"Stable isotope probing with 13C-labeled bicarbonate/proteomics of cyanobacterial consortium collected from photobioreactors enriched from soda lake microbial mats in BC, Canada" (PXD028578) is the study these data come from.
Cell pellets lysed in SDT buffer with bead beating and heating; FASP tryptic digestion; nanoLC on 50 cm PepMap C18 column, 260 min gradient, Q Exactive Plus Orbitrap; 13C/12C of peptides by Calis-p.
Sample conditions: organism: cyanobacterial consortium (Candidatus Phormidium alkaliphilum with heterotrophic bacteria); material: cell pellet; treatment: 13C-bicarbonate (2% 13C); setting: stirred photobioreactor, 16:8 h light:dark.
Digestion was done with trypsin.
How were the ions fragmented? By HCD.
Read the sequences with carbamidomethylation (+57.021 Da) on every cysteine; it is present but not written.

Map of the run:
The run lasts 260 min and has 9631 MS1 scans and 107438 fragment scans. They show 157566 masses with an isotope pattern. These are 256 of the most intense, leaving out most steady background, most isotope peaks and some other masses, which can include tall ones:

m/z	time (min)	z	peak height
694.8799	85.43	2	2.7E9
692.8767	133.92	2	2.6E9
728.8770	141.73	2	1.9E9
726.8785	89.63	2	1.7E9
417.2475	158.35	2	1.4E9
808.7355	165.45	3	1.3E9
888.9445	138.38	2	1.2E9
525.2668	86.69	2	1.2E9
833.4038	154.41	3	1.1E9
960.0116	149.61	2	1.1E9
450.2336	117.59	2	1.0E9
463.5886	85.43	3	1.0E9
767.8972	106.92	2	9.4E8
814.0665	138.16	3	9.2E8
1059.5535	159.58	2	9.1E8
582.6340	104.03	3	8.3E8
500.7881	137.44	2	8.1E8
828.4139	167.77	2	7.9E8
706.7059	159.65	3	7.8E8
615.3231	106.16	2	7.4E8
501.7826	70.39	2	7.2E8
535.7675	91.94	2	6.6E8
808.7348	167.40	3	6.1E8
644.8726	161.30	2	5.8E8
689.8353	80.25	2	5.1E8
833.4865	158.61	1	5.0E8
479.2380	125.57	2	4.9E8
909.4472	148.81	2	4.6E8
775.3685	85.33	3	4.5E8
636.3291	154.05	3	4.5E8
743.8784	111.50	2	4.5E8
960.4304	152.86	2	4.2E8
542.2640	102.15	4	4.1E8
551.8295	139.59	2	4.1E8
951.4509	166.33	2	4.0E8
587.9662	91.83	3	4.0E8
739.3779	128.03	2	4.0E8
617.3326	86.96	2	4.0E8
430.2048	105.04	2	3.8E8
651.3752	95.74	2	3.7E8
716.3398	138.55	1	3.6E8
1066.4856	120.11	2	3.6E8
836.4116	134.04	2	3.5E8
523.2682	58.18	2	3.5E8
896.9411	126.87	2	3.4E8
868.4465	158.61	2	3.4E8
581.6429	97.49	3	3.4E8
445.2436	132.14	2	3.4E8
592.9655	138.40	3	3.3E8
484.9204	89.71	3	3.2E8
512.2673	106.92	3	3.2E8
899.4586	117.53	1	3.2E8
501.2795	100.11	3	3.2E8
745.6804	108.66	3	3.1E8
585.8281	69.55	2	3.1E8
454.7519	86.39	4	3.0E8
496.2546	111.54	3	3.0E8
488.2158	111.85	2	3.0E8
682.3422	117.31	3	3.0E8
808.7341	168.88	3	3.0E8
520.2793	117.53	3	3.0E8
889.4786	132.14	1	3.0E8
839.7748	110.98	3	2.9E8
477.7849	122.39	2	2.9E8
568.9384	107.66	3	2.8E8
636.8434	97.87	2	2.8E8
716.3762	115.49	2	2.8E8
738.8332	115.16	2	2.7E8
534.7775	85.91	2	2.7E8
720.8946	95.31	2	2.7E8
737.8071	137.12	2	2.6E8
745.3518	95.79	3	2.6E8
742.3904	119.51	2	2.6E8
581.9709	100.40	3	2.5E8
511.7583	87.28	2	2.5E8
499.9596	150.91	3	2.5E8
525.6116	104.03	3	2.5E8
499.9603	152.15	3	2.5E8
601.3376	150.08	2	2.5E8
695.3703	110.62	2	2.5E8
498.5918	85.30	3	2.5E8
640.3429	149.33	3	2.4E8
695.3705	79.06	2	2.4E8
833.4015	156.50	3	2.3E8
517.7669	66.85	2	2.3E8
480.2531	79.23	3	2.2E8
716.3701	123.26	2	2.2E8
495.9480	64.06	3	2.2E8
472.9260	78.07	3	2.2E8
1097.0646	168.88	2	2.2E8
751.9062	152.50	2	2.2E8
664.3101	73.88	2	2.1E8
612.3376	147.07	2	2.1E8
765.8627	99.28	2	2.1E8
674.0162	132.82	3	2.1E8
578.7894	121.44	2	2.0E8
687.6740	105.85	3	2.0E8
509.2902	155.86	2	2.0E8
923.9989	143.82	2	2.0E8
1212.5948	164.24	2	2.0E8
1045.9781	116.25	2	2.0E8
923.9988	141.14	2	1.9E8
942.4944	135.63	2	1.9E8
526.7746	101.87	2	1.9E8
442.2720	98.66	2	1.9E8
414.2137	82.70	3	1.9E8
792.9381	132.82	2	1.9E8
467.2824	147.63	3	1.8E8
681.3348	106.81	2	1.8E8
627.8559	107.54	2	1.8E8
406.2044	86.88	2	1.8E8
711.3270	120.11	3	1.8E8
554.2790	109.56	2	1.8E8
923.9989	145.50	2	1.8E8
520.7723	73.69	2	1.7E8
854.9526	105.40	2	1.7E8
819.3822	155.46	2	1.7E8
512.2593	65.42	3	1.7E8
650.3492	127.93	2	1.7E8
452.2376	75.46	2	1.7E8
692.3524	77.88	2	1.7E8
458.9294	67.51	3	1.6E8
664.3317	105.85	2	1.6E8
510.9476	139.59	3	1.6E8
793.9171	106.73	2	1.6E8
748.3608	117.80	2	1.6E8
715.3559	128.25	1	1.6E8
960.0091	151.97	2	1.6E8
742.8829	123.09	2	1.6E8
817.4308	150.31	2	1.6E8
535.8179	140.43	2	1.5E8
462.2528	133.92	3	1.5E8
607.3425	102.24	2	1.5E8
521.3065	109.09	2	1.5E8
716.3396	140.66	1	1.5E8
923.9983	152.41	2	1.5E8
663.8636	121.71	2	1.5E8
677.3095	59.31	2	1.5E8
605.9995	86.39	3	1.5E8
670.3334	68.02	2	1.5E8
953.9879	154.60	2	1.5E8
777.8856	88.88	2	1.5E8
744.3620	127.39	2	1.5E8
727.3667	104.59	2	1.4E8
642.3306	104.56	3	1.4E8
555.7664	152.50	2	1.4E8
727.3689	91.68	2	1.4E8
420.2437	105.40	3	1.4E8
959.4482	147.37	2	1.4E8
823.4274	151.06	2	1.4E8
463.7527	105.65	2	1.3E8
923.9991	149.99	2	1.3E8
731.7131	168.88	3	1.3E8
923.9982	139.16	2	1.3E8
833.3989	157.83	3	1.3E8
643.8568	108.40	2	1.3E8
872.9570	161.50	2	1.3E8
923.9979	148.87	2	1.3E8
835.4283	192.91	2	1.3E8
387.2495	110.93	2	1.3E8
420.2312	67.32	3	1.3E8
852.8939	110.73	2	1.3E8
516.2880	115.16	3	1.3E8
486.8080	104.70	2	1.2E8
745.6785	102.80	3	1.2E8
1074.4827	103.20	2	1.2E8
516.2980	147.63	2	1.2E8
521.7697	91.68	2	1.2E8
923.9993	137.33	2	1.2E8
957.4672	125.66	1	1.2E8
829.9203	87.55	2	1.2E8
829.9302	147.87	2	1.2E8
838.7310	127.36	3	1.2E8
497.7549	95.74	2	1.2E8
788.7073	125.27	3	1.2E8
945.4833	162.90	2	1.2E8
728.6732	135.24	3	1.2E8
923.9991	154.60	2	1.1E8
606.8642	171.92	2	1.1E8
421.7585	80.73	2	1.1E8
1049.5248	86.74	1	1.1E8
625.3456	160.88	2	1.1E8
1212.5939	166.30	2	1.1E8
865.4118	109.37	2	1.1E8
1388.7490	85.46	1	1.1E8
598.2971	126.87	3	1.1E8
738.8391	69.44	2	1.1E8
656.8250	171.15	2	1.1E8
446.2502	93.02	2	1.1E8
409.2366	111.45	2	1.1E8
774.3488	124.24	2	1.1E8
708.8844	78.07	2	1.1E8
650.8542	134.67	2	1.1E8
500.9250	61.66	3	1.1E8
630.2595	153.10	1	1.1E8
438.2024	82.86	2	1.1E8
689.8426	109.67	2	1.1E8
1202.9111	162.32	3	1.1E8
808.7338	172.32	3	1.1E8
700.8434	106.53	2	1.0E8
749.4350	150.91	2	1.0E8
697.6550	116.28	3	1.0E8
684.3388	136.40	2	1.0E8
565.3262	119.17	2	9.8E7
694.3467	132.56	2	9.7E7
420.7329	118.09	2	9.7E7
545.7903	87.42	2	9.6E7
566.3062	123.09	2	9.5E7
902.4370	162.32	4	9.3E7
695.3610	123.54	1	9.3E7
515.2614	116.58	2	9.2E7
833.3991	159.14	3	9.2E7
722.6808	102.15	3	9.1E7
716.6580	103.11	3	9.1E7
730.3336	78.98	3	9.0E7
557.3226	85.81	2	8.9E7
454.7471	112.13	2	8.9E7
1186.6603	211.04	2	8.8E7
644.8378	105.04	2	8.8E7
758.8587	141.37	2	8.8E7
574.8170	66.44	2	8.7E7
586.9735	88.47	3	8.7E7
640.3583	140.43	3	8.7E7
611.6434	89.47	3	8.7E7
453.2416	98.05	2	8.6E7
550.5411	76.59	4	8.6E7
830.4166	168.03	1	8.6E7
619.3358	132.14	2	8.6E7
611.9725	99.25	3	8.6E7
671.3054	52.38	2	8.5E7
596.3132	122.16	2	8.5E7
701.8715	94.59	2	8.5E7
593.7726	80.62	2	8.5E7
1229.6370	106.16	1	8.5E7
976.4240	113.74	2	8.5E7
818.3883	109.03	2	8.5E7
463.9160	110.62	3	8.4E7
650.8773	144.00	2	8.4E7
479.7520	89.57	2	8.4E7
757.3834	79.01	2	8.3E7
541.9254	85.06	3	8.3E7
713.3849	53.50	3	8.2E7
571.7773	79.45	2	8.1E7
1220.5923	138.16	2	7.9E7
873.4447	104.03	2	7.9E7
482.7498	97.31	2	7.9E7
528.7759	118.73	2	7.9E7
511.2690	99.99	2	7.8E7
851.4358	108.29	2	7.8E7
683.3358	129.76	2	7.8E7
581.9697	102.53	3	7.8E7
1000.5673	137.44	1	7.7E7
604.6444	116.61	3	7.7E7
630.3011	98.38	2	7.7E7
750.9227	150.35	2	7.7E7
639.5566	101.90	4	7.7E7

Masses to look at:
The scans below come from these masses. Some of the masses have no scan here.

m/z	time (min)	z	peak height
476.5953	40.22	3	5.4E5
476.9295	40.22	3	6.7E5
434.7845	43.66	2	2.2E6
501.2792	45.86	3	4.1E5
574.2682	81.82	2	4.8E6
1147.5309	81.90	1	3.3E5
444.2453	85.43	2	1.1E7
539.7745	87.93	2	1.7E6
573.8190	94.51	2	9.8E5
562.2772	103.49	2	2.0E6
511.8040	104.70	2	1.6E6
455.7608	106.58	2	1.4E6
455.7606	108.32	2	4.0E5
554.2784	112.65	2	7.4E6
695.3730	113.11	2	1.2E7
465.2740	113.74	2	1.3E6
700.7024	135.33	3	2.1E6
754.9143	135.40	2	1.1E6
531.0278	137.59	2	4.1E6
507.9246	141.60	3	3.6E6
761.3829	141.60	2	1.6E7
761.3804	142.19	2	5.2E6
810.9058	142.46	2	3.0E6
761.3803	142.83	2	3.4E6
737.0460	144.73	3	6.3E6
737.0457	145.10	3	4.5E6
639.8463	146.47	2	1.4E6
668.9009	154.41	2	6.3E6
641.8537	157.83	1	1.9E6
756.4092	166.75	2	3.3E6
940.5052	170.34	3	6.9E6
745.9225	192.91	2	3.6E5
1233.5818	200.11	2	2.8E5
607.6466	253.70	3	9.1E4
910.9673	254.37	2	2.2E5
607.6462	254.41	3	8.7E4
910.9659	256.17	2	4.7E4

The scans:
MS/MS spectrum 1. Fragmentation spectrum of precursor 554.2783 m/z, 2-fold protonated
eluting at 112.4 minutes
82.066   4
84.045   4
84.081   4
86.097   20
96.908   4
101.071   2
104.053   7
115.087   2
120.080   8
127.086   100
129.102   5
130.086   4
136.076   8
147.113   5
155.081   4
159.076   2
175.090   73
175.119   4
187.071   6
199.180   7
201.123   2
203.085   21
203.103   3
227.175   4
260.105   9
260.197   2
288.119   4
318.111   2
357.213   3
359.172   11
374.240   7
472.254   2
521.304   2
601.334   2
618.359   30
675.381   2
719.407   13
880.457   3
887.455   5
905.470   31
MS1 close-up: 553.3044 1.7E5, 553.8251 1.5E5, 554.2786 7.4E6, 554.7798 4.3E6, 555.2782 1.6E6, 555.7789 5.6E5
Fragment matches: 84.045 (immonium E-H2O); 84.081 (immonium K-NH3); 86.097 (immonium L/I); 104.053 (immonium M); 120.080 (immonium F); 129.102 (y1-H2O); 130.086 (y1-NH3); 147.113 (y1); 159.076 (internal GE-CO); 175.090 (a2); 187.071 (internal GE); 203.085 (b2); 260.105 (b3); 260.197 (y2); 288.119 (internal GET); 318.111 (internal MGE); 357.213 (y3-NH3); 359.172 (internal PFN); 374.240 (y3); 472.254 (internal PFNL); 521.304 (y4); 601.334 (y5-NH3); 618.359 (y5); 719.407 (y6); 887.455 (y8-H2O); 905.470 (y8)
Candidate: AMGETPFNLK
How sure: 99%
Other possibilities: none in contention

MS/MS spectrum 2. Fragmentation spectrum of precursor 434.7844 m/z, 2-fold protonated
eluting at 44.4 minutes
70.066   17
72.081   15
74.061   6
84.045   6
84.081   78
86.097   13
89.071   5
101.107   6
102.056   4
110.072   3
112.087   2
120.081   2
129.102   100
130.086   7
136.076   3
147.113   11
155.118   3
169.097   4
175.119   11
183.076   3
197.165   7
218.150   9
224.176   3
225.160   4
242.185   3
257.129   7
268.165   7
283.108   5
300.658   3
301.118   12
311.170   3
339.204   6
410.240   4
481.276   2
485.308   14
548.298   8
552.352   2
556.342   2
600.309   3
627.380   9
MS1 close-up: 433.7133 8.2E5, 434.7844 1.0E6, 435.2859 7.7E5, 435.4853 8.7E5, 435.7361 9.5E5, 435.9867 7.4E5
Fragment matches: 70.066 (immonium P); 72.081 (immonium V); 84.081 (immonium K-NH3); 86.097 (immonium L/I); 101.107 (a1); 129.102 (y1-H2O); 130.086 (y1-NH3); 147.113 (y1); 218.150 (y2); 224.176 (b2-H2O); 225.160 (b2-NH3); 242.185 (b2); 268.165 (b6-NH3++); 311.170 (internal AAPA); 339.204 (internal APAV); 485.308 (y5); 552.352 (b6); 556.342 (y6); 627.380 (y7)
Candidate: KLAAPAVAK
How sure: 99%
Other possibilities: none in contention

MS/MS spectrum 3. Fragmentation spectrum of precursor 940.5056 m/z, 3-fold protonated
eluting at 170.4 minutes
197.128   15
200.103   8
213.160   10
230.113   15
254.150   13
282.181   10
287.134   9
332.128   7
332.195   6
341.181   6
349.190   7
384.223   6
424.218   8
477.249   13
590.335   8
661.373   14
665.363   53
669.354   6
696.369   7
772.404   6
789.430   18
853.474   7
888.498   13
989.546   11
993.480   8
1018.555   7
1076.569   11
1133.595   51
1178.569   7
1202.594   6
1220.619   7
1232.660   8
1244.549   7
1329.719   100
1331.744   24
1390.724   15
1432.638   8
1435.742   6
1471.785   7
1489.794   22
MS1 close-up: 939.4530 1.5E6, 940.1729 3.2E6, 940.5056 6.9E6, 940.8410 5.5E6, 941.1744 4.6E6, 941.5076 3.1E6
Fragment matches: none
Candidate: unknown

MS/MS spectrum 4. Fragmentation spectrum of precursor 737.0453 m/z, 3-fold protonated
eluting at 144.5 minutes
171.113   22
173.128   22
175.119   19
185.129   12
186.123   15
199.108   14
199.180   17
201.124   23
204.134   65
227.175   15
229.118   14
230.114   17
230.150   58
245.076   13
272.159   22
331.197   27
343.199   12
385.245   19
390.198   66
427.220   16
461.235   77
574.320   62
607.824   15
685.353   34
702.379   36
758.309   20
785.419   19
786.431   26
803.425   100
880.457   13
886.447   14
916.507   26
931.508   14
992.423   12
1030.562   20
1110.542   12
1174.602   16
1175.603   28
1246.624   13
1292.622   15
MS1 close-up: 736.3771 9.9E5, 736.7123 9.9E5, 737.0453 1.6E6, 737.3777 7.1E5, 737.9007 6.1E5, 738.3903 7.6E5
Fragment matches: 171.113 (internal TP-CO); 185.129 (internal LA); 186.123 (y2-H2O); 199.108 (internal TP); 201.124 (internal LD-CO); 204.134 (y2); 229.118 (internal LD); 230.114 (internal TQ); 230.150 (b2); 245.076 (internal DE); 331.197 (b3); 343.199 (internal LTQ); 390.198 (y4); 427.220 (internal PTLD); 461.235 (y5); 574.320 (y6); 685.353 (y7-NH3); 702.379 (y7); 785.419 (y8-H2O); 803.425 (y8); 886.447 (b8); 916.507 (y9); 1174.602 (y12); 1175.603 (y12 13C)
Candidate: TKTPTLDEFGSNLTQLAGEGK at M+2
How sure: 98%
Other possibilities: none in contention

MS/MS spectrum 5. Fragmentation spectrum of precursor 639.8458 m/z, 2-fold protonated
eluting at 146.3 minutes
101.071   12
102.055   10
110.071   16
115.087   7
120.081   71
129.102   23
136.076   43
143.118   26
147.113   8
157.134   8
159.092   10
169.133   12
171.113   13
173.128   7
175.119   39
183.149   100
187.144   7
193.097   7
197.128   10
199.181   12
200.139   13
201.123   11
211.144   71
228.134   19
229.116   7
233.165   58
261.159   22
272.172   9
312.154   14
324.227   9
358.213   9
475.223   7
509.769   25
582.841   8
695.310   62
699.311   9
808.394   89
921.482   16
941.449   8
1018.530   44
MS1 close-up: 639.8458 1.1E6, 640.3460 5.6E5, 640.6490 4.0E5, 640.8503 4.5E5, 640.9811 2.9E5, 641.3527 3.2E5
Fragment matches: 101.071 (immonium Q); 120.081 (immonium F); 136.076 (immonium Y); 143.118 (internal IG-CO); 171.113 (internal IG); 175.119 (y1); 183.149 (internal PI-CO); 211.144 (internal PI); 233.165 (a2); 261.159 (b2); 324.227 (internal PII); 358.213 (b3); 475.223 (y4); 509.769 (y9++); 695.310 (y6); 808.394 (y7); 921.482 (y8); 1018.530 (y9)
Candidate: IFPIIGYQGDR
How sure: 99%
Other possibilities: none in contention

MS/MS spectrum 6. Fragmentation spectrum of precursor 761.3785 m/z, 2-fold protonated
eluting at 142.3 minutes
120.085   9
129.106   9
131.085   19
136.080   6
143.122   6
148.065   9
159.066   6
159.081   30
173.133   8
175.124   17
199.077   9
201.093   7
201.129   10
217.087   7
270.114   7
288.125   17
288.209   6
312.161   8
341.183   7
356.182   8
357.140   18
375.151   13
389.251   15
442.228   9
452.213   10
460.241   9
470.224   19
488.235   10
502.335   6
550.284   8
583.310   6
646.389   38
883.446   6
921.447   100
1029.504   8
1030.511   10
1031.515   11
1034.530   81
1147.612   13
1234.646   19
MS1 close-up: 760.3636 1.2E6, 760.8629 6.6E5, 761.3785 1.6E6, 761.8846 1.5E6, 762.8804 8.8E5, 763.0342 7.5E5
Fragment matches: 357.140 (b4-H2O); 375.151 (b4); 389.251 (y3); 460.241 (a5); 470.224 (b5-H2O); 488.235 (b5); 502.335 (y4); 583.310 (b6-H2O); 646.389 (y6); 921.447 (y8); 1034.530 (y9); 1147.612 (y10); 1234.646 (y11)
Candidate: SAESLLCDGSITLR
How sure: 99%
Other possibilities: none in contention

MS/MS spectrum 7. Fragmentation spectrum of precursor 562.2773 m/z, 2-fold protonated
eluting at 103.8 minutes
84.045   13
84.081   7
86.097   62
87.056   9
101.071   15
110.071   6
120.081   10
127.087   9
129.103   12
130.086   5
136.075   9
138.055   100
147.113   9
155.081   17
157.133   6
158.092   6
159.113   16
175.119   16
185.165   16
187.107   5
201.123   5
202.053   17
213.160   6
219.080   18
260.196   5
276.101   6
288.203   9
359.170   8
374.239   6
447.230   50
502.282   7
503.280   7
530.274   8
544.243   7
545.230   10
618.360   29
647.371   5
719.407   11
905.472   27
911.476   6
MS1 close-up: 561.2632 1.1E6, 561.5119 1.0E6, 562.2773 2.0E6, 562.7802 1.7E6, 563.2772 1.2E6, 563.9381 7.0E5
Compared with scan 1, this peptide measures about 16.00 Da heavier. The peaks in common include scan 1's y1, y2, y3, y5, y6 and y8. Shifted by that mass: scan 1's b2 to 219.080, b3 to 276.101.
Fragment matches: 84.045 (immonium E-H2O); 84.081 (immonium K-NH3); 86.097 (immonium L/I); 87.056 (immonium N); 120.081 (immonium F); 129.103 (y1-H2O); 130.086 (y1-NH3); 147.113 (y1); 155.081 (b2-CH4SO); 219.080 (b2); 260.196 (y2); 276.101 (b3); 359.170 (internal PFN); 374.239 (y3); 530.274 (p-CH4SO++); 618.360 (y5); 719.407 (y6); 905.472 (y8)
Candidate: AM(ox)GETPFNLK
How sure: 99%
Other possibilities: none in contention

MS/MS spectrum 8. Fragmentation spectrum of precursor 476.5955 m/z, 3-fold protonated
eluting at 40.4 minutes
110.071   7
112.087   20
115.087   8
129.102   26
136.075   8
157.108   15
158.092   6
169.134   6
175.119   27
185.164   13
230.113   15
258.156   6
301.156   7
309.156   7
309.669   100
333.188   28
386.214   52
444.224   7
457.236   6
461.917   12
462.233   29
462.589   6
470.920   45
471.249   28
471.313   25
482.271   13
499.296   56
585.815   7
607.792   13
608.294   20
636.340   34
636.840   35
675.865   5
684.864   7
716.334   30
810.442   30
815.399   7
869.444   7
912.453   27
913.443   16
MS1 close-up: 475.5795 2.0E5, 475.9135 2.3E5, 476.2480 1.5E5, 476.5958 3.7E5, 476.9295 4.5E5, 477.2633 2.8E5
Fragment matches: 112.087 (immonium R-NH3); 157.108 (y1-H2O); 158.092 (y1-NH3); 175.119 (y1); 230.113 (internal TQ); 258.156 (b2); 301.156 (y5-NH3++); 309.669 (y5++); 333.188 (y3); 386.214 (b3); 444.224 (y4-H2O); 462.233 (y4); 470.920 (p-NH3+++); 482.271 (b4-NH3); 499.296 (b4); 585.815 (y10++); 636.340 (y11++); 636.840 (y11++ 13C); 716.334 (y6-NH3); 810.442 (b7); 815.399 (y7-NH3); 912.453 (y8-NH3)
Candidate: RTQIPVDRETGR
How sure: 99%
Other possibilities: none in contention

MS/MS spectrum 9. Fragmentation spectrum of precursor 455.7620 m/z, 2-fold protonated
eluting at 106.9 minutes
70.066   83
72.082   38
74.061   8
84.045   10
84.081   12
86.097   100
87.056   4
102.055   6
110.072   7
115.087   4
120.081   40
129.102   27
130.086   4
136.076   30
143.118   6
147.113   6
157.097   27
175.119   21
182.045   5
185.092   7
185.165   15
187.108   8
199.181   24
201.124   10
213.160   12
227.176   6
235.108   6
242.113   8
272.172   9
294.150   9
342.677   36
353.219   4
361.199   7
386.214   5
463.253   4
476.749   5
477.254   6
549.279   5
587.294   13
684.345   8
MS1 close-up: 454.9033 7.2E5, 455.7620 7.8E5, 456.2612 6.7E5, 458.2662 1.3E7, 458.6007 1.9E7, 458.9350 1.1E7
Fragment matches: 70.066 (immonium P); 84.045 (immonium E-H2O); 86.097 (immonium L/I); 102.055 (immonium E); 175.119 (y1); 199.181 (a2); 227.176 (b2); 294.150 (y4++); 342.677 (y5++); 361.199 (y2); 587.294 (y4); 684.345 (y5)
Candidate: ILPPEWR
How sure: 55%
Other possibilities: another sequence or form - 45%

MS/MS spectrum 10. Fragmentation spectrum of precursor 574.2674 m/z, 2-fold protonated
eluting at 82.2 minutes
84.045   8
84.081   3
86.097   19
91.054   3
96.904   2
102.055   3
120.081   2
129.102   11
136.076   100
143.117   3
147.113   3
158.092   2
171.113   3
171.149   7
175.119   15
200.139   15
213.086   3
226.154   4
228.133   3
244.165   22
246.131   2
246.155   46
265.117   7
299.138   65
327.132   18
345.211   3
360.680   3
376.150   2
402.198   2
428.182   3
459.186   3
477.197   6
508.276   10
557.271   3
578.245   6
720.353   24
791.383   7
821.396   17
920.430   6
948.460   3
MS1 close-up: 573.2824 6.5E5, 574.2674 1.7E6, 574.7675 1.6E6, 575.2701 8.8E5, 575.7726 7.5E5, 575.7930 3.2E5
Fragment matches: 84.081 (immonium K-NH3); 129.102 (y1-H2O); 136.076 (immonium Y); 147.113 (y1); 213.086 (internal PD); 226.154 (y2-H2O); 244.165 (y2); 246.131 (y4-NH3++); 265.117 (internal YT); 299.138 (a2); 327.132 (b2); 345.211 (y3); 360.680 (y6++); 376.150 (internal PDY); 402.198 (y7-H2O++); 428.182 (b3); 477.197 (internal YTPD); 508.276 (y4); 720.353 (y6); 821.396 (y7)
Candidate: YYTPDYTPK
How sure: 99%
Other possibilities: none in contention

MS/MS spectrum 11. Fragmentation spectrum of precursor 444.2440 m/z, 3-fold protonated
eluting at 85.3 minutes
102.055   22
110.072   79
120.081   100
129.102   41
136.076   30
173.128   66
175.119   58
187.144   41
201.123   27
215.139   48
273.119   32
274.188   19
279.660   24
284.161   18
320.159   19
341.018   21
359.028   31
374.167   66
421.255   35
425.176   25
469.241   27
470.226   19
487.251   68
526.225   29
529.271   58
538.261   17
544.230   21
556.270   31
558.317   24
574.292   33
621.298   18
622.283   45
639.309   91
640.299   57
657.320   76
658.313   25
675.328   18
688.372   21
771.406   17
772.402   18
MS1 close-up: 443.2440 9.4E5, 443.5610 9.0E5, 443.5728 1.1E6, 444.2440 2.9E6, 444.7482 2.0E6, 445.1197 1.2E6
Fragment matches: 102.055 (immonium E); 110.072 (immonium H); 120.081 (immonium F); 175.119 (y1); 274.188 (y2); 279.660 (y4++); 421.255 (y3); 529.271 (b5); 558.317 (y4); 771.406 (b7)
Candidate: RIGSDLEHFVR at M+2
How sure: 99%
Other possibilities: none in contention

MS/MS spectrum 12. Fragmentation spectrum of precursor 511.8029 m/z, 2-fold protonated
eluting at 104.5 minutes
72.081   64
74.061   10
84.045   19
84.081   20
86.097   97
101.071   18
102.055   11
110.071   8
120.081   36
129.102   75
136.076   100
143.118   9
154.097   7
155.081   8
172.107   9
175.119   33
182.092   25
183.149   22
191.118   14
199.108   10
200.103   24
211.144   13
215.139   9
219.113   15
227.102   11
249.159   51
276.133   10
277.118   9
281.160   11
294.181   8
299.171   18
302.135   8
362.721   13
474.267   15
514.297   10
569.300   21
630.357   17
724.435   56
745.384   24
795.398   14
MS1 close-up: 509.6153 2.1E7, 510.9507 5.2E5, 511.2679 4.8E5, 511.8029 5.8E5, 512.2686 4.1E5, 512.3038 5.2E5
Fragment matches: 72.081 (immonium V); 84.045 (immonium E-H2O); 86.097 (immonium L/I); 101.071 (a1); 102.055 (immonium E); 172.107 (a2); 182.092 (b2-H2O); 200.103 (b2); 227.102 (y2-H2O); 281.160 (b3-H2O); 299.171 (b3); 362.721 (y6++); 514.297 (y4); 724.435 (y6)
Candidate: QAVPLLRPE
How sure: 35%
Other possibilities: another sequence or form - 65%

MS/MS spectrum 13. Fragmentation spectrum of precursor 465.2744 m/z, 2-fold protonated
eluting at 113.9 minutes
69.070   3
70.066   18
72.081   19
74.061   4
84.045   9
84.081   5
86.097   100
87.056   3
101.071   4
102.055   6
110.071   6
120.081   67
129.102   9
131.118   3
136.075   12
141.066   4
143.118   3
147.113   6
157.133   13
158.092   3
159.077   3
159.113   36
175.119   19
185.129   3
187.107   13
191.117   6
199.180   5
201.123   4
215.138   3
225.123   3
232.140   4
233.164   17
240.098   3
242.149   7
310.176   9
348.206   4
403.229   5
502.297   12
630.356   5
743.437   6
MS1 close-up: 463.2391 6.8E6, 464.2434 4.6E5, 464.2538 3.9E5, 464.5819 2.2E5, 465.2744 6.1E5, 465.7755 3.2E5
Fragment matches: 72.081 (immonium V); 84.045 (immonium Q-NH3); 86.097 (immonium L/I); 101.071 (immonium Q); 158.092 (y1-NH3); 159.113 (a2); 175.119 (y1); 187.107 (b2); 242.149 (internal LQ); 403.229 (y3); 502.297 (y4); 630.356 (y5); 743.437 (y6)
Candidate: SVLQVLDR
How sure: 99%
Other possibilities: none in contention

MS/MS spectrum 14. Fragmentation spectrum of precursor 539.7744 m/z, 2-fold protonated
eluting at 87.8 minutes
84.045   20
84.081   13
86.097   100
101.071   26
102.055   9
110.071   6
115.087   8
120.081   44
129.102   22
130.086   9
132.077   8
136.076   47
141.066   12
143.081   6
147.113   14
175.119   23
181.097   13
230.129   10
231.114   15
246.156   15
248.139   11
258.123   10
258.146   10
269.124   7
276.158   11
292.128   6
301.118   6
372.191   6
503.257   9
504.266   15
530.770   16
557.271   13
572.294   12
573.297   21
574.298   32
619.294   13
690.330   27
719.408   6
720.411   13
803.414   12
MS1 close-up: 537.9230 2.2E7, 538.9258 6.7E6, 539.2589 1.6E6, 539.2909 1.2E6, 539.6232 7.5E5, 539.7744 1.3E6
Fragment matches: 84.045 (immonium E-H2O); 84.081 (immonium K-NH3); 86.097 (immonium L/I); 101.071 (a1); 102.055 (immonium E); 120.081 (immonium F); 129.102 (y1-H2O); 130.086 (y1-NH3); 147.113 (y1); 248.139 (a2); 258.123 (b2-H2O); 258.146 (y2-H2O); 276.158 (y2); 372.191 (b3-NH3); 504.266 (y4); 530.770 (p-H2O++); 557.271 (b5-H2O); 619.294 (y5); 690.330 (y6); 803.414 (y7)
Candidate: QFIADVEEK
How sure: 99%
Other possibilities: none in contention

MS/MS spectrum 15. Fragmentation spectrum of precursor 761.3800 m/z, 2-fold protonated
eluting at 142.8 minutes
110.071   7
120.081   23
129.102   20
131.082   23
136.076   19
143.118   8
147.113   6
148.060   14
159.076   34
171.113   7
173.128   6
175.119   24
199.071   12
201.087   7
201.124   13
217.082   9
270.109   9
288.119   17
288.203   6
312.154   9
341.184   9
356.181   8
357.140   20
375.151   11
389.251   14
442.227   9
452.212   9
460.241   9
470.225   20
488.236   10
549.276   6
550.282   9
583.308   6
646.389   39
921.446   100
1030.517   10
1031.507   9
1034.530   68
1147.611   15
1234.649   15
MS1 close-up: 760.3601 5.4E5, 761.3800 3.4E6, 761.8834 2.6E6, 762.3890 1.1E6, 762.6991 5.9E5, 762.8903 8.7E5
Same precursor as scan 6. The peaks in common include scan 6's b4, b5, y3, y6, y8, y9, y10 and y11.
Fragment matches: 131.082 (a2); 159.076 (b2); 173.128 (internal SL-CO); 175.119 (y1); 199.071 (internal ES-H2O); 201.087 (internal AE); 201.124 (internal SL); 217.082 (internal ES); 270.109 (b3-H2O); 288.119 (b3); 288.203 (y2); 357.140 (b4-H2O); 375.151 (b4); 389.251 (y3); 460.241 (a5); 470.225 (b5-H2O); 488.236 (b5); 583.308 (b6-H2O); 646.389 (y6); 921.446 (y8); 1034.530 (y9); 1147.611 (y10); 1234.649 (y11)
Candidate: SAESLLCDGSITLR
How sure: 99%
Other possibilities: none in contention

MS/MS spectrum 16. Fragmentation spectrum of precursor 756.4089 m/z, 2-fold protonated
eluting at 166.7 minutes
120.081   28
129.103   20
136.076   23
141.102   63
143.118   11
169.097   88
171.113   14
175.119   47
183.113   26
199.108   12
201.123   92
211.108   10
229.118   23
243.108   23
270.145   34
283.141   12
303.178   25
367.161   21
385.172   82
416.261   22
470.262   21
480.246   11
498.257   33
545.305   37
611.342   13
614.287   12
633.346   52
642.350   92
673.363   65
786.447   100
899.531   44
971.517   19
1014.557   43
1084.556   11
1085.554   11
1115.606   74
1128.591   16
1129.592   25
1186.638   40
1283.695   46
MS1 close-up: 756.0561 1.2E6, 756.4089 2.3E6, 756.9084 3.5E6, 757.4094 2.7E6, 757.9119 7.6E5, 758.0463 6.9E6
Fragment matches: 141.102 (internal PA-CO); 169.097 (internal PA); 175.119 (y1); 201.123 (a2); 211.108 (b2-H2O); 229.118 (b2); 270.145 (internal PAT); 303.178 (y2); 385.172 (internal PATD); 416.261 (y3); 470.262 (a5); 480.246 (b5-H2O); 498.257 (b5); 545.305 (y4); 611.342 (internal PATDIL); 633.346 (y11-H2O++); 642.350 (y11++); 673.363 (y5); 786.447 (y6); 899.531 (y7); 1014.557 (y8); 1115.606 (y9); 1186.638 (y10); 1283.695 (y11)
Candidate: EVPATDILQELQR
How sure: 99%
Other possibilities: none in contention

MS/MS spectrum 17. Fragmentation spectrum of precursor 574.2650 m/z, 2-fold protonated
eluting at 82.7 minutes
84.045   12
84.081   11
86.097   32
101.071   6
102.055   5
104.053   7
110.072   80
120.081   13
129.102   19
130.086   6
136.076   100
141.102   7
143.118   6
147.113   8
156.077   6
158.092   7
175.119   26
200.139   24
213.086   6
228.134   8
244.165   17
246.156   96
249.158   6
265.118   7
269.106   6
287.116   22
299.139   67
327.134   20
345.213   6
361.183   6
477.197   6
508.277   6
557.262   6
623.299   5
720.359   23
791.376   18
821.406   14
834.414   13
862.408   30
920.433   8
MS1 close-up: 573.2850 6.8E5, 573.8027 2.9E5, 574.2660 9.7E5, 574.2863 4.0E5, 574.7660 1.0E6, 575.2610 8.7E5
The same precursor as scan 10. Recurring here: that scan's b2, y1, y2, y3, y4, y6 and y7.
Fragment matches: 84.081 (immonium K-NH3); 129.102 (y1-H2O); 130.086 (y1-NH3); 136.076 (immonium Y); 147.113 (y1); 244.165 (y2); 299.139 (a2); 327.134 (b2); 345.213 (y3); 477.197 (internal YTPD); 508.277 (y4); 623.299 (y5); 720.359 (y6); 821.406 (y7)
Candidate: YYTPDYTPK
How sure: 90%
Other possibilities: none in contention

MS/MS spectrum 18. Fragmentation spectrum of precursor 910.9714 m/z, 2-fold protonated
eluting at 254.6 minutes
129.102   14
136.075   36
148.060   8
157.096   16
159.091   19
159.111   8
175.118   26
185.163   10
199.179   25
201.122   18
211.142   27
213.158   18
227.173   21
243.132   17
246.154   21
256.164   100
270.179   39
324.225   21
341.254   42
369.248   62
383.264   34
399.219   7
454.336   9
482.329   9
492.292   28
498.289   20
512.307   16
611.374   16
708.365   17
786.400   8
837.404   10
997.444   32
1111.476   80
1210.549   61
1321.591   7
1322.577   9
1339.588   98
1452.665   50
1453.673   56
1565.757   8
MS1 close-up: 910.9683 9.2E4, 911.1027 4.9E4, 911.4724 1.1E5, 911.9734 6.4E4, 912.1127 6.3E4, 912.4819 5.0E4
Fragment matches: 129.102 (internal GV-CO); 157.096 (internal GV); 175.118 (y1); 185.163 (internal VL-CO); 213.158 (internal VL); 246.154 (y2); 270.179 (b3); 369.248 (internal GVLV); 383.264 (b4); 454.336 (a5); 482.329 (b5); 492.292 (y4); 611.374 (b6); 708.365 (y6); 837.404 (y7); 997.444 (y8); 1111.476 (y9); 1210.549 (y10); 1321.591 (y11-H2O); 1322.577 (y11-NH3); 1339.588 (y11)
Candidate: IGVLVEVNCETDFVAR
How sure: 90%
Other possibilities: none in contention

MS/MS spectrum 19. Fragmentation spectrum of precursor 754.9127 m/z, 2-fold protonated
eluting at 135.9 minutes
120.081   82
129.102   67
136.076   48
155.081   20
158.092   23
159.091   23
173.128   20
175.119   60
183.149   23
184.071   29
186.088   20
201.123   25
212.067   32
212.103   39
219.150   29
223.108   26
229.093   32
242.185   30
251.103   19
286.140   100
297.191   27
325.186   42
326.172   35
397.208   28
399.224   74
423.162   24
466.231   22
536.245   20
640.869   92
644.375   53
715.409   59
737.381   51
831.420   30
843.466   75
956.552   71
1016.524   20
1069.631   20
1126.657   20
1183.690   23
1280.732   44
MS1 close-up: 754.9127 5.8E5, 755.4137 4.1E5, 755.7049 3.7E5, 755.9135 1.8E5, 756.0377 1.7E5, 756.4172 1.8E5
Fragment matches: 155.081 (internal PG); 158.092 (y1-NH3); 175.119 (y1); 212.067 (b2-NH3); 212.103 (internal NP); 229.093 (b2); 286.140 (internal GID); 325.186 (internal PGGL); 399.224 (internal GIDI); 423.162 (b5-NH3); 536.245 (b6-NH3); 640.869 (y13++); 644.375 (y6); 715.409 (y7); 843.466 (y8); 956.552 (y9); 1069.631 (y10); 1126.657 (y11); 1280.732 (y13)
Candidate: NNPGGLLQAGIDIAR
How sure: 85%
Other possibilities: another sequence or form - 15%

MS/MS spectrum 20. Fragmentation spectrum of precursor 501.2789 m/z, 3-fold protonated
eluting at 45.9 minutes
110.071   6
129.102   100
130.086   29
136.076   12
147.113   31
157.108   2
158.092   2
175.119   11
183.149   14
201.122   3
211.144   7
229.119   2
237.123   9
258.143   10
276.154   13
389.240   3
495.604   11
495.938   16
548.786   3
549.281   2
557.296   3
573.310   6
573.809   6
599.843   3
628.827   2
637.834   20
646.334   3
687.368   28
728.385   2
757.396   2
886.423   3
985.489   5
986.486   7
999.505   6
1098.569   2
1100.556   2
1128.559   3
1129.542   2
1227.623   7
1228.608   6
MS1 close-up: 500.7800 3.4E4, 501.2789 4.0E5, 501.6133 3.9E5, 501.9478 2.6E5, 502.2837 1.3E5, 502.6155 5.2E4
Fragment matches: 129.102 (y1-H2O); 130.086 (y1-NH3); 147.113 (y1); 201.122 (internal VE-CO); 211.144 (b2-NH3); 229.119 (internal VE); 258.143 (y2-H2O); 276.154 (y2); 389.240 (y3); 495.604 (p-NH3+++); 495.938 (p-NH3+++ 13C); 548.786 (b9-NH3++); 557.296 (b9++); 573.310 (y9++); 573.809 (y9++ 13C); 628.827 (y10-H2O++); 637.834 (y10++); 646.334 (y5); 687.368 (y11++)
Candidate: KVETIREQELEK
How sure: 99%
Other possibilities: none in contention

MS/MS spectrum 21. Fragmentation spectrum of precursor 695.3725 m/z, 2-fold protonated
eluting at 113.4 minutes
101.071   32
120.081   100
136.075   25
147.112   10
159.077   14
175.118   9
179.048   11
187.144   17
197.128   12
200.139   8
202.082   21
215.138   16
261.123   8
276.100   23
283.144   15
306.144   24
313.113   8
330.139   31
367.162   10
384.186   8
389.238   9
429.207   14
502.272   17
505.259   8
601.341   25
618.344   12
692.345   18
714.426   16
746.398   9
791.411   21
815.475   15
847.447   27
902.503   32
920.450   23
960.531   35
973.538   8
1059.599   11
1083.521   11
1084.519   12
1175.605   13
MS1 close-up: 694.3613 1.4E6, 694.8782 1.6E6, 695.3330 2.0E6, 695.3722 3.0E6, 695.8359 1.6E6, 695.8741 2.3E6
Fragment matches: 101.071 (immonium Q); 147.112 (y1); 200.139 (y2-H2O); 202.082 (b2); 313.113 (b3-NH3); 330.139 (b3); 429.207 (b4); 505.259 (y5); 618.344 (y6); 746.398 (y7); 847.447 (y8); 960.531 (y9); 1059.599 (y10); 1083.521 (b10-NH3); 1084.519 (b10-NH3 13C)
Candidate: SNQVLTQLTDAAK at M+1
How sure: 99%
Other possibilities: none in contention

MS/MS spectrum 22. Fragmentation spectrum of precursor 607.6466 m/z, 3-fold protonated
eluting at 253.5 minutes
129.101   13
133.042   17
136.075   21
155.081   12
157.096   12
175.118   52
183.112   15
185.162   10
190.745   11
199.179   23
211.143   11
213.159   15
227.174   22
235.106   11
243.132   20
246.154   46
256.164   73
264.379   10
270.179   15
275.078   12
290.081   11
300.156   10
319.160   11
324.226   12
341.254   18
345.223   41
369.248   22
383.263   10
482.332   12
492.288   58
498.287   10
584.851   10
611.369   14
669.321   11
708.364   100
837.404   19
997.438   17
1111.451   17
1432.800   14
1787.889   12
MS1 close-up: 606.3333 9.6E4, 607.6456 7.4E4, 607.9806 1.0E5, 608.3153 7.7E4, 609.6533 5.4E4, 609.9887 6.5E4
Same neutral mass as scan 18, at another charge. Shared peaks include scan 18's b5, b6, y1, y2, y4, y6, y7 and y8.
Fragment matches: 129.101 (internal GV-CO); 133.042 (immonium C(cam)); 157.096 (internal GV); 175.118 (y1); 185.162 (internal VL-CO); 213.159 (internal VL); 246.154 (y2); 270.179 (b3); 275.078 (internal NC); 290.081 (internal CE); 345.223 (y3); 369.248 (internal GVLV); 383.263 (b4); 482.332 (b5); 492.288 (y4); 611.369 (b6); 708.364 (y6); 837.404 (y7); 997.438 (y8)
Candidate: IGVLVEVNCETDFVAR
How sure: 99%
Other possibilities: none in contention

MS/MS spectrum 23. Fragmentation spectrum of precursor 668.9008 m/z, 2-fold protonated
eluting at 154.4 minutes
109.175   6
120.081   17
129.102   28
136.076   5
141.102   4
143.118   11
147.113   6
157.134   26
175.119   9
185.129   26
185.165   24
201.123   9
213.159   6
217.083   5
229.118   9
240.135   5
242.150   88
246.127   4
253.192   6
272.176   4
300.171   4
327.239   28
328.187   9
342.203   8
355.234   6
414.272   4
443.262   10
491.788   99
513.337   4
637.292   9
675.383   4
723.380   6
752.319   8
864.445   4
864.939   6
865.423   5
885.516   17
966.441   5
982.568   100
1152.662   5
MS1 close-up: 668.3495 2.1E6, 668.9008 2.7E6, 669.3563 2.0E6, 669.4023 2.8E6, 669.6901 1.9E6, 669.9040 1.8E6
Fragment matches: 157.134 (a2); 175.119 (y1); 185.129 (b2); 242.150 (b3); 327.239 (a4); 355.234 (b4); 443.262 (y8++); 491.788 (y9++); 675.383 (y6); 885.516 (y8); 982.568 (y9)
Candidate: ALGLPPLNTTLAR
How sure: 99%
Other possibilities: none in contention

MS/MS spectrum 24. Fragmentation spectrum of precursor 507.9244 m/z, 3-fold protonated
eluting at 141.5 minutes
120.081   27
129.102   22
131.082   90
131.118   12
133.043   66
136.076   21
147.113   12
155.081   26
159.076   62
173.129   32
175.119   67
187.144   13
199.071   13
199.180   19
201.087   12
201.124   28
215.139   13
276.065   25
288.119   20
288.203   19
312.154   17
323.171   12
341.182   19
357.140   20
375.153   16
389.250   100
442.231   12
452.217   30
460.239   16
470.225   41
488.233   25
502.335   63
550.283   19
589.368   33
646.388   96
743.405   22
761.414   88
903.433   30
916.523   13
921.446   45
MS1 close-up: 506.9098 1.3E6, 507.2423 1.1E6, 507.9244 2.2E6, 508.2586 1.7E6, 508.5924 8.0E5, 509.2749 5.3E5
The same neutral mass as scan 15, in a different charge state. The peaks in common include that scan's b3, b4, b5, y1, y2, y3, y6 and y8.
Fragment matches: 131.082 (a2); 133.043 (immonium C(cam)); 159.076 (b2); 173.129 (internal SL-CO); 175.119 (y1); 187.144 (internal IT-CO); 201.087 (internal AE); 201.124 (internal SL); 215.139 (internal IT); 276.065 (internal CD); 288.119 (b3); 288.203 (y2); 357.140 (b4-H2O); 375.153 (b4); 389.250 (y3); 452.217 (y8-H2O++); 460.239 (a5); 470.225 (b5-H2O); 488.233 (b5); 502.335 (y4); 589.368 (y5); 646.388 (y6); 743.405 (y7-H2O); 761.414 (y7); 903.433 (y8-H2O); 921.446 (y8)
Candidate: SAESLLCDGSITLR
How sure: 99%
Other possibilities: none in contention

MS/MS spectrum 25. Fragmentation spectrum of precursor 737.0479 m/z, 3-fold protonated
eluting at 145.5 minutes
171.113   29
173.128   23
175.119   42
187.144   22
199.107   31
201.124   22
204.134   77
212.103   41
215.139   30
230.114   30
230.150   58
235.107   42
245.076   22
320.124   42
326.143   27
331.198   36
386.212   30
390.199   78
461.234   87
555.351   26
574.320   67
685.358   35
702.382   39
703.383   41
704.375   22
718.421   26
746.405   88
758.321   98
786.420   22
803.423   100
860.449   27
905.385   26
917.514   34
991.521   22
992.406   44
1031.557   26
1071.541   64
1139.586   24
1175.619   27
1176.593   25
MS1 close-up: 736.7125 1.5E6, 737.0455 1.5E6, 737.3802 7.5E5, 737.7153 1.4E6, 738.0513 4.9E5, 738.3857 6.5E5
Fragment matches: 204.134 (y2); 230.150 (b2); 331.198 (b3); 390.199 (y4); 461.234 (y5); 574.320 (y6); 685.358 (y7-NH3); 702.382 (y7); 703.383 (y7 13C); 803.423 (y8)
Candidate: TKTPTLDEFGSNLTQLAGEGK at M+2
How sure: 90%
Other possibilities: none in contention

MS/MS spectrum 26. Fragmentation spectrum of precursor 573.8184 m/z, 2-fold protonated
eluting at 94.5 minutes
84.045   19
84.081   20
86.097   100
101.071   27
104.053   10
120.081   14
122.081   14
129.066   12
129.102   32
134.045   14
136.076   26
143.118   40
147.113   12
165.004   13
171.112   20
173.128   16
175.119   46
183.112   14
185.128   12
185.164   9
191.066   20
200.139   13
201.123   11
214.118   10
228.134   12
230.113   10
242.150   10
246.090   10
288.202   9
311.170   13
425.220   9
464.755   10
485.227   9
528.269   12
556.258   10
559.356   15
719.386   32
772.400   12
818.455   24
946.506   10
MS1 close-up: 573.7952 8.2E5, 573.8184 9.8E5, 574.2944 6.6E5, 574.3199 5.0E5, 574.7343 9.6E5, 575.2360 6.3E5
Fragment matches: 84.045 (immonium Q-NH3); 86.097 (immonium L/I); 101.071 (immonium Q); 173.128 (a2); 175.119 (y1); 183.112 (b2-H2O); 185.128 (internal AL); 200.139 (internal QV-CO); 201.123 (b2); 228.134 (internal QV); 230.113 (internal TQ); 288.202 (y2); 311.170 (b3-H2O); 464.755 (y8-H2O++); 559.356 (y5); 719.386 (y6); 818.455 (y7); 946.506 (y8)
Candidate: VTQVCSALLR
How sure: 99%
Other possibilities: none in contention

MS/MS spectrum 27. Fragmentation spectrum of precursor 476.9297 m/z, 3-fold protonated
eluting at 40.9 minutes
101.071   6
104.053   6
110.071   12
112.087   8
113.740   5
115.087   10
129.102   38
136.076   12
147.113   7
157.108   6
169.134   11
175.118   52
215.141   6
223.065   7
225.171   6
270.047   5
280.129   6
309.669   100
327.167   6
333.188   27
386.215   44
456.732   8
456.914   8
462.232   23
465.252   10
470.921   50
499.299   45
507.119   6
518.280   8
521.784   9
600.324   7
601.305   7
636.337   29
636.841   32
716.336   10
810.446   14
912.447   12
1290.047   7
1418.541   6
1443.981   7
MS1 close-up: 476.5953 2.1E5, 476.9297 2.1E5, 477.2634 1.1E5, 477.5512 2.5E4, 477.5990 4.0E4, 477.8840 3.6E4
Fragment matches: 101.071 (immonium Q); 112.087 (immonium R-NH3); 157.108 (y1-H2O); 175.118 (y1); 309.669 (y5++); 333.188 (y3); 386.215 (b3); 456.732 (y8-NH3++); 462.232 (y4); 470.921 (p-NH3+++); 499.299 (b4); 521.784 (y9++); 600.324 (y5-H2O); 601.305 (y5-NH3); 636.337 (y11++); 636.841 (y11++ 13C); 716.336 (y6-NH3); 810.446 (b7); 912.447 (y8-NH3)
Candidate: RTQIPVDRETGR at M+1
How sure: 99%
Other possibilities: none in contention

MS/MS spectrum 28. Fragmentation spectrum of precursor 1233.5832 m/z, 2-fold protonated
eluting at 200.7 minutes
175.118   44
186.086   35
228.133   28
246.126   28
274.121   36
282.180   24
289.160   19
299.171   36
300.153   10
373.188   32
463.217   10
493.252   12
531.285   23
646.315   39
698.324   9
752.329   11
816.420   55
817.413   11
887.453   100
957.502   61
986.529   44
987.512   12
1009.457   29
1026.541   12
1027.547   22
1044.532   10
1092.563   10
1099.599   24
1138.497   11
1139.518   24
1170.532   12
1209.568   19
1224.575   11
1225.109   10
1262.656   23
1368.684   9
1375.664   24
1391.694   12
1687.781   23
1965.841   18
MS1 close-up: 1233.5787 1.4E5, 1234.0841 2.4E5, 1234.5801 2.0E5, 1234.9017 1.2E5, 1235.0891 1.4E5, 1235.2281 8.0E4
Fragment matches: none
Candidate: unassigned

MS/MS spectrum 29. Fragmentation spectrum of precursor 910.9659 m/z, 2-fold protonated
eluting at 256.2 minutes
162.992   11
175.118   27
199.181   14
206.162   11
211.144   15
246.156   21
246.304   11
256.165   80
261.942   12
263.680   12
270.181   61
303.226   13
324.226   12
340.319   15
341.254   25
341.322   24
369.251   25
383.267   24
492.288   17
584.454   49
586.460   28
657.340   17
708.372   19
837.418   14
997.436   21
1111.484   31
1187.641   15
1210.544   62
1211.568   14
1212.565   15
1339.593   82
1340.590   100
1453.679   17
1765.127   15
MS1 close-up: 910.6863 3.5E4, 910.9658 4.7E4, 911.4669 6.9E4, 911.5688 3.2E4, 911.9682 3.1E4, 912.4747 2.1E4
Same neutral mass as scan 22, in a different charge state, but 3 min later. The peaks in common include scan 22's b3, b4, y1, y2, y4, y6, y7 and y8.
Fragment matches: 175.118 (y1); 246.156 (y2); 270.181 (b3); 369.251 (internal GVLV); 383.267 (b4); 492.288 (y4); 708.372 (y6); 837.418 (y7); 997.436 (y8); 1111.484 (y9); 1210.544 (y10); 1339.593 (y11); 1340.590 (y11 13C)
Candidate: IGVLVEVNCETDFVAR
How sure: 99%
Other possibilities: none in contention

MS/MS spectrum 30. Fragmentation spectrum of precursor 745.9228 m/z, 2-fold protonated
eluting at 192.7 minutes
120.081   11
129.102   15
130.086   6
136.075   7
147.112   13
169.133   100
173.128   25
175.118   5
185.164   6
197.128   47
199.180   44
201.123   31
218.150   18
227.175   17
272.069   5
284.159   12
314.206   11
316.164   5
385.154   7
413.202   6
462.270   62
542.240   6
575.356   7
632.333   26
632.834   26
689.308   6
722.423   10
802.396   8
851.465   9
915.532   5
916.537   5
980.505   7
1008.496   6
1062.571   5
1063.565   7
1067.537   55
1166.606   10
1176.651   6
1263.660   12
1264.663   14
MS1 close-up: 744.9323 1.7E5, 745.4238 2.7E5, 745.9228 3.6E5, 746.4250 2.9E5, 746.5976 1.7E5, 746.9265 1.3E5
Fragment matches: 120.081 (immonium F); 129.102 (y1-H2O); 130.086 (y1-NH3); 147.112 (y1); 169.133 (internal PV-CO); 197.128 (internal PV); 199.180 (a2); 201.123 (y2-NH3); 218.150 (y2); 227.175 (b2); 284.159 (internal PVS); 316.164 (internal PFA); 413.202 (internal PVSE); 462.270 (y4); 575.356 (y5); 632.333 (y11++); 632.834 (y11++ 13C); 689.308 (internal PVSEEF); 722.423 (y6); 851.465 (y7); 980.505 (y8); 1067.537 (y9); 1166.606 (y10); 1263.660 (y11); 1264.663 (y11 13C)
Candidate: LLPVSEEFLPFAK at M+1
How sure: 99%
Other possibilities: none in contention

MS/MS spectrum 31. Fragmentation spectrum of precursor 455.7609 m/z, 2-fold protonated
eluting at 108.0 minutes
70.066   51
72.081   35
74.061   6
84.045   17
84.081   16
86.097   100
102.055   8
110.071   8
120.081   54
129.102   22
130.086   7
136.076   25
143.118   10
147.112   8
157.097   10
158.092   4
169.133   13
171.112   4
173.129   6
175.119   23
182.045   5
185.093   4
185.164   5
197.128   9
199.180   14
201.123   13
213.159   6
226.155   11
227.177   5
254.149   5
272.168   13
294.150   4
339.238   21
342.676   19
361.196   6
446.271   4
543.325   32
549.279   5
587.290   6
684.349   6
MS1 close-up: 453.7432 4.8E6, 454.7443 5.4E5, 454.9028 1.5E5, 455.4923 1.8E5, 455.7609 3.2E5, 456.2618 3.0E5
Fragment matches: none
Candidate: no confident match

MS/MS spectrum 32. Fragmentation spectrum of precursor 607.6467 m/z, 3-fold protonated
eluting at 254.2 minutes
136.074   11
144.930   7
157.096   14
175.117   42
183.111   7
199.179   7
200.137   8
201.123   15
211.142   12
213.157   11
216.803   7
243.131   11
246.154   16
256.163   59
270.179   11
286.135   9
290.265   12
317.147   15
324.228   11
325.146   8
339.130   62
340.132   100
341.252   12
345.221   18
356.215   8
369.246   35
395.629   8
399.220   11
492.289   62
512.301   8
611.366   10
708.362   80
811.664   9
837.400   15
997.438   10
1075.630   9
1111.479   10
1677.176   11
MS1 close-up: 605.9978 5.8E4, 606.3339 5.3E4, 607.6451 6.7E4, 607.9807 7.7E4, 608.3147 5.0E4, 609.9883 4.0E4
The same precursor as scan 22. Shared peaks include scan 22's b6, y1, y2, y3, y4, y6, y7 and y8.
Fragment matches: 175.117 (y1); 246.154 (y2); 270.179 (b3); 345.221 (y3); 369.246 (internal GVLV); 492.289 (y4); 611.366 (b6); 708.362 (y6); 837.400 (y7); 997.438 (y8); 1111.479 (y9)
Candidate: IGVLVEVNCETDFVAR
How sure: 98%
Other possibilities: none in contention

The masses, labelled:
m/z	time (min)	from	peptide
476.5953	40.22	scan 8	RTQIPVDRETGR
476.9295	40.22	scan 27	RTQIPVDRETGR at M+1
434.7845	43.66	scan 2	KLAAPAVAK
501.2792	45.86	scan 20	KVETIREQELEK
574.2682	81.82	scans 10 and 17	YYTPDYTPK
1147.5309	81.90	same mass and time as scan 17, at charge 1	YYTPDYTPK
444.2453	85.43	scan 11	RIGSDLEHFVR at M+2
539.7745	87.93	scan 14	QFIADVEEK
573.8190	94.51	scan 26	VTQVCSALLR
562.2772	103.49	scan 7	AM(ox)GETPFNLK
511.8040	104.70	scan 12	QAVPLLRPE (only a guess)
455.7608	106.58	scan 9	ILPPEWR (uncertain)
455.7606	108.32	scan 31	unknown
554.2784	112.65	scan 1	AMGETPFNLK
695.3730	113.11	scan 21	SNQVLTQLTDAAK at M+1
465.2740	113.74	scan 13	SVLQVLDR
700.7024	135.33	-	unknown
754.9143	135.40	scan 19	NNPGGLLQAGIDIAR
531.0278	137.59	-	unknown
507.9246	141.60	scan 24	SAESLLCDGSITLR
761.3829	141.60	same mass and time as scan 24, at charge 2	SAESLLCDGSITLR
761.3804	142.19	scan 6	SAESLLCDGSITLR
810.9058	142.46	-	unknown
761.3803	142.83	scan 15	SAESLLCDGSITLR
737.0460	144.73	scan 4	TKTPTLDEFGSNLTQLAGEGK at M+2
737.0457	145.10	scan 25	TKTPTLDEFGSNLTQLAGEGK at M+2
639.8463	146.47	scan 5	IFPIIGYQGDR
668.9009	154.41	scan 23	ALGLPPLNTTLAR
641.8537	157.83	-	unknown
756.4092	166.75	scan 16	EVPATDILQELQR
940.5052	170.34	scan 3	unknown
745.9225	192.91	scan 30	LLPVSEEFLPFAK at M+1
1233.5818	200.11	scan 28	unknown
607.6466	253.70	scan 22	IGVLVEVNCETDFVAR
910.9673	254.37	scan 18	IGVLVEVNCETDFVAR
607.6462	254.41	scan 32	IGVLVEVNCETDFVAR
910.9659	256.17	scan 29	IGVLVEVNCETDFVAR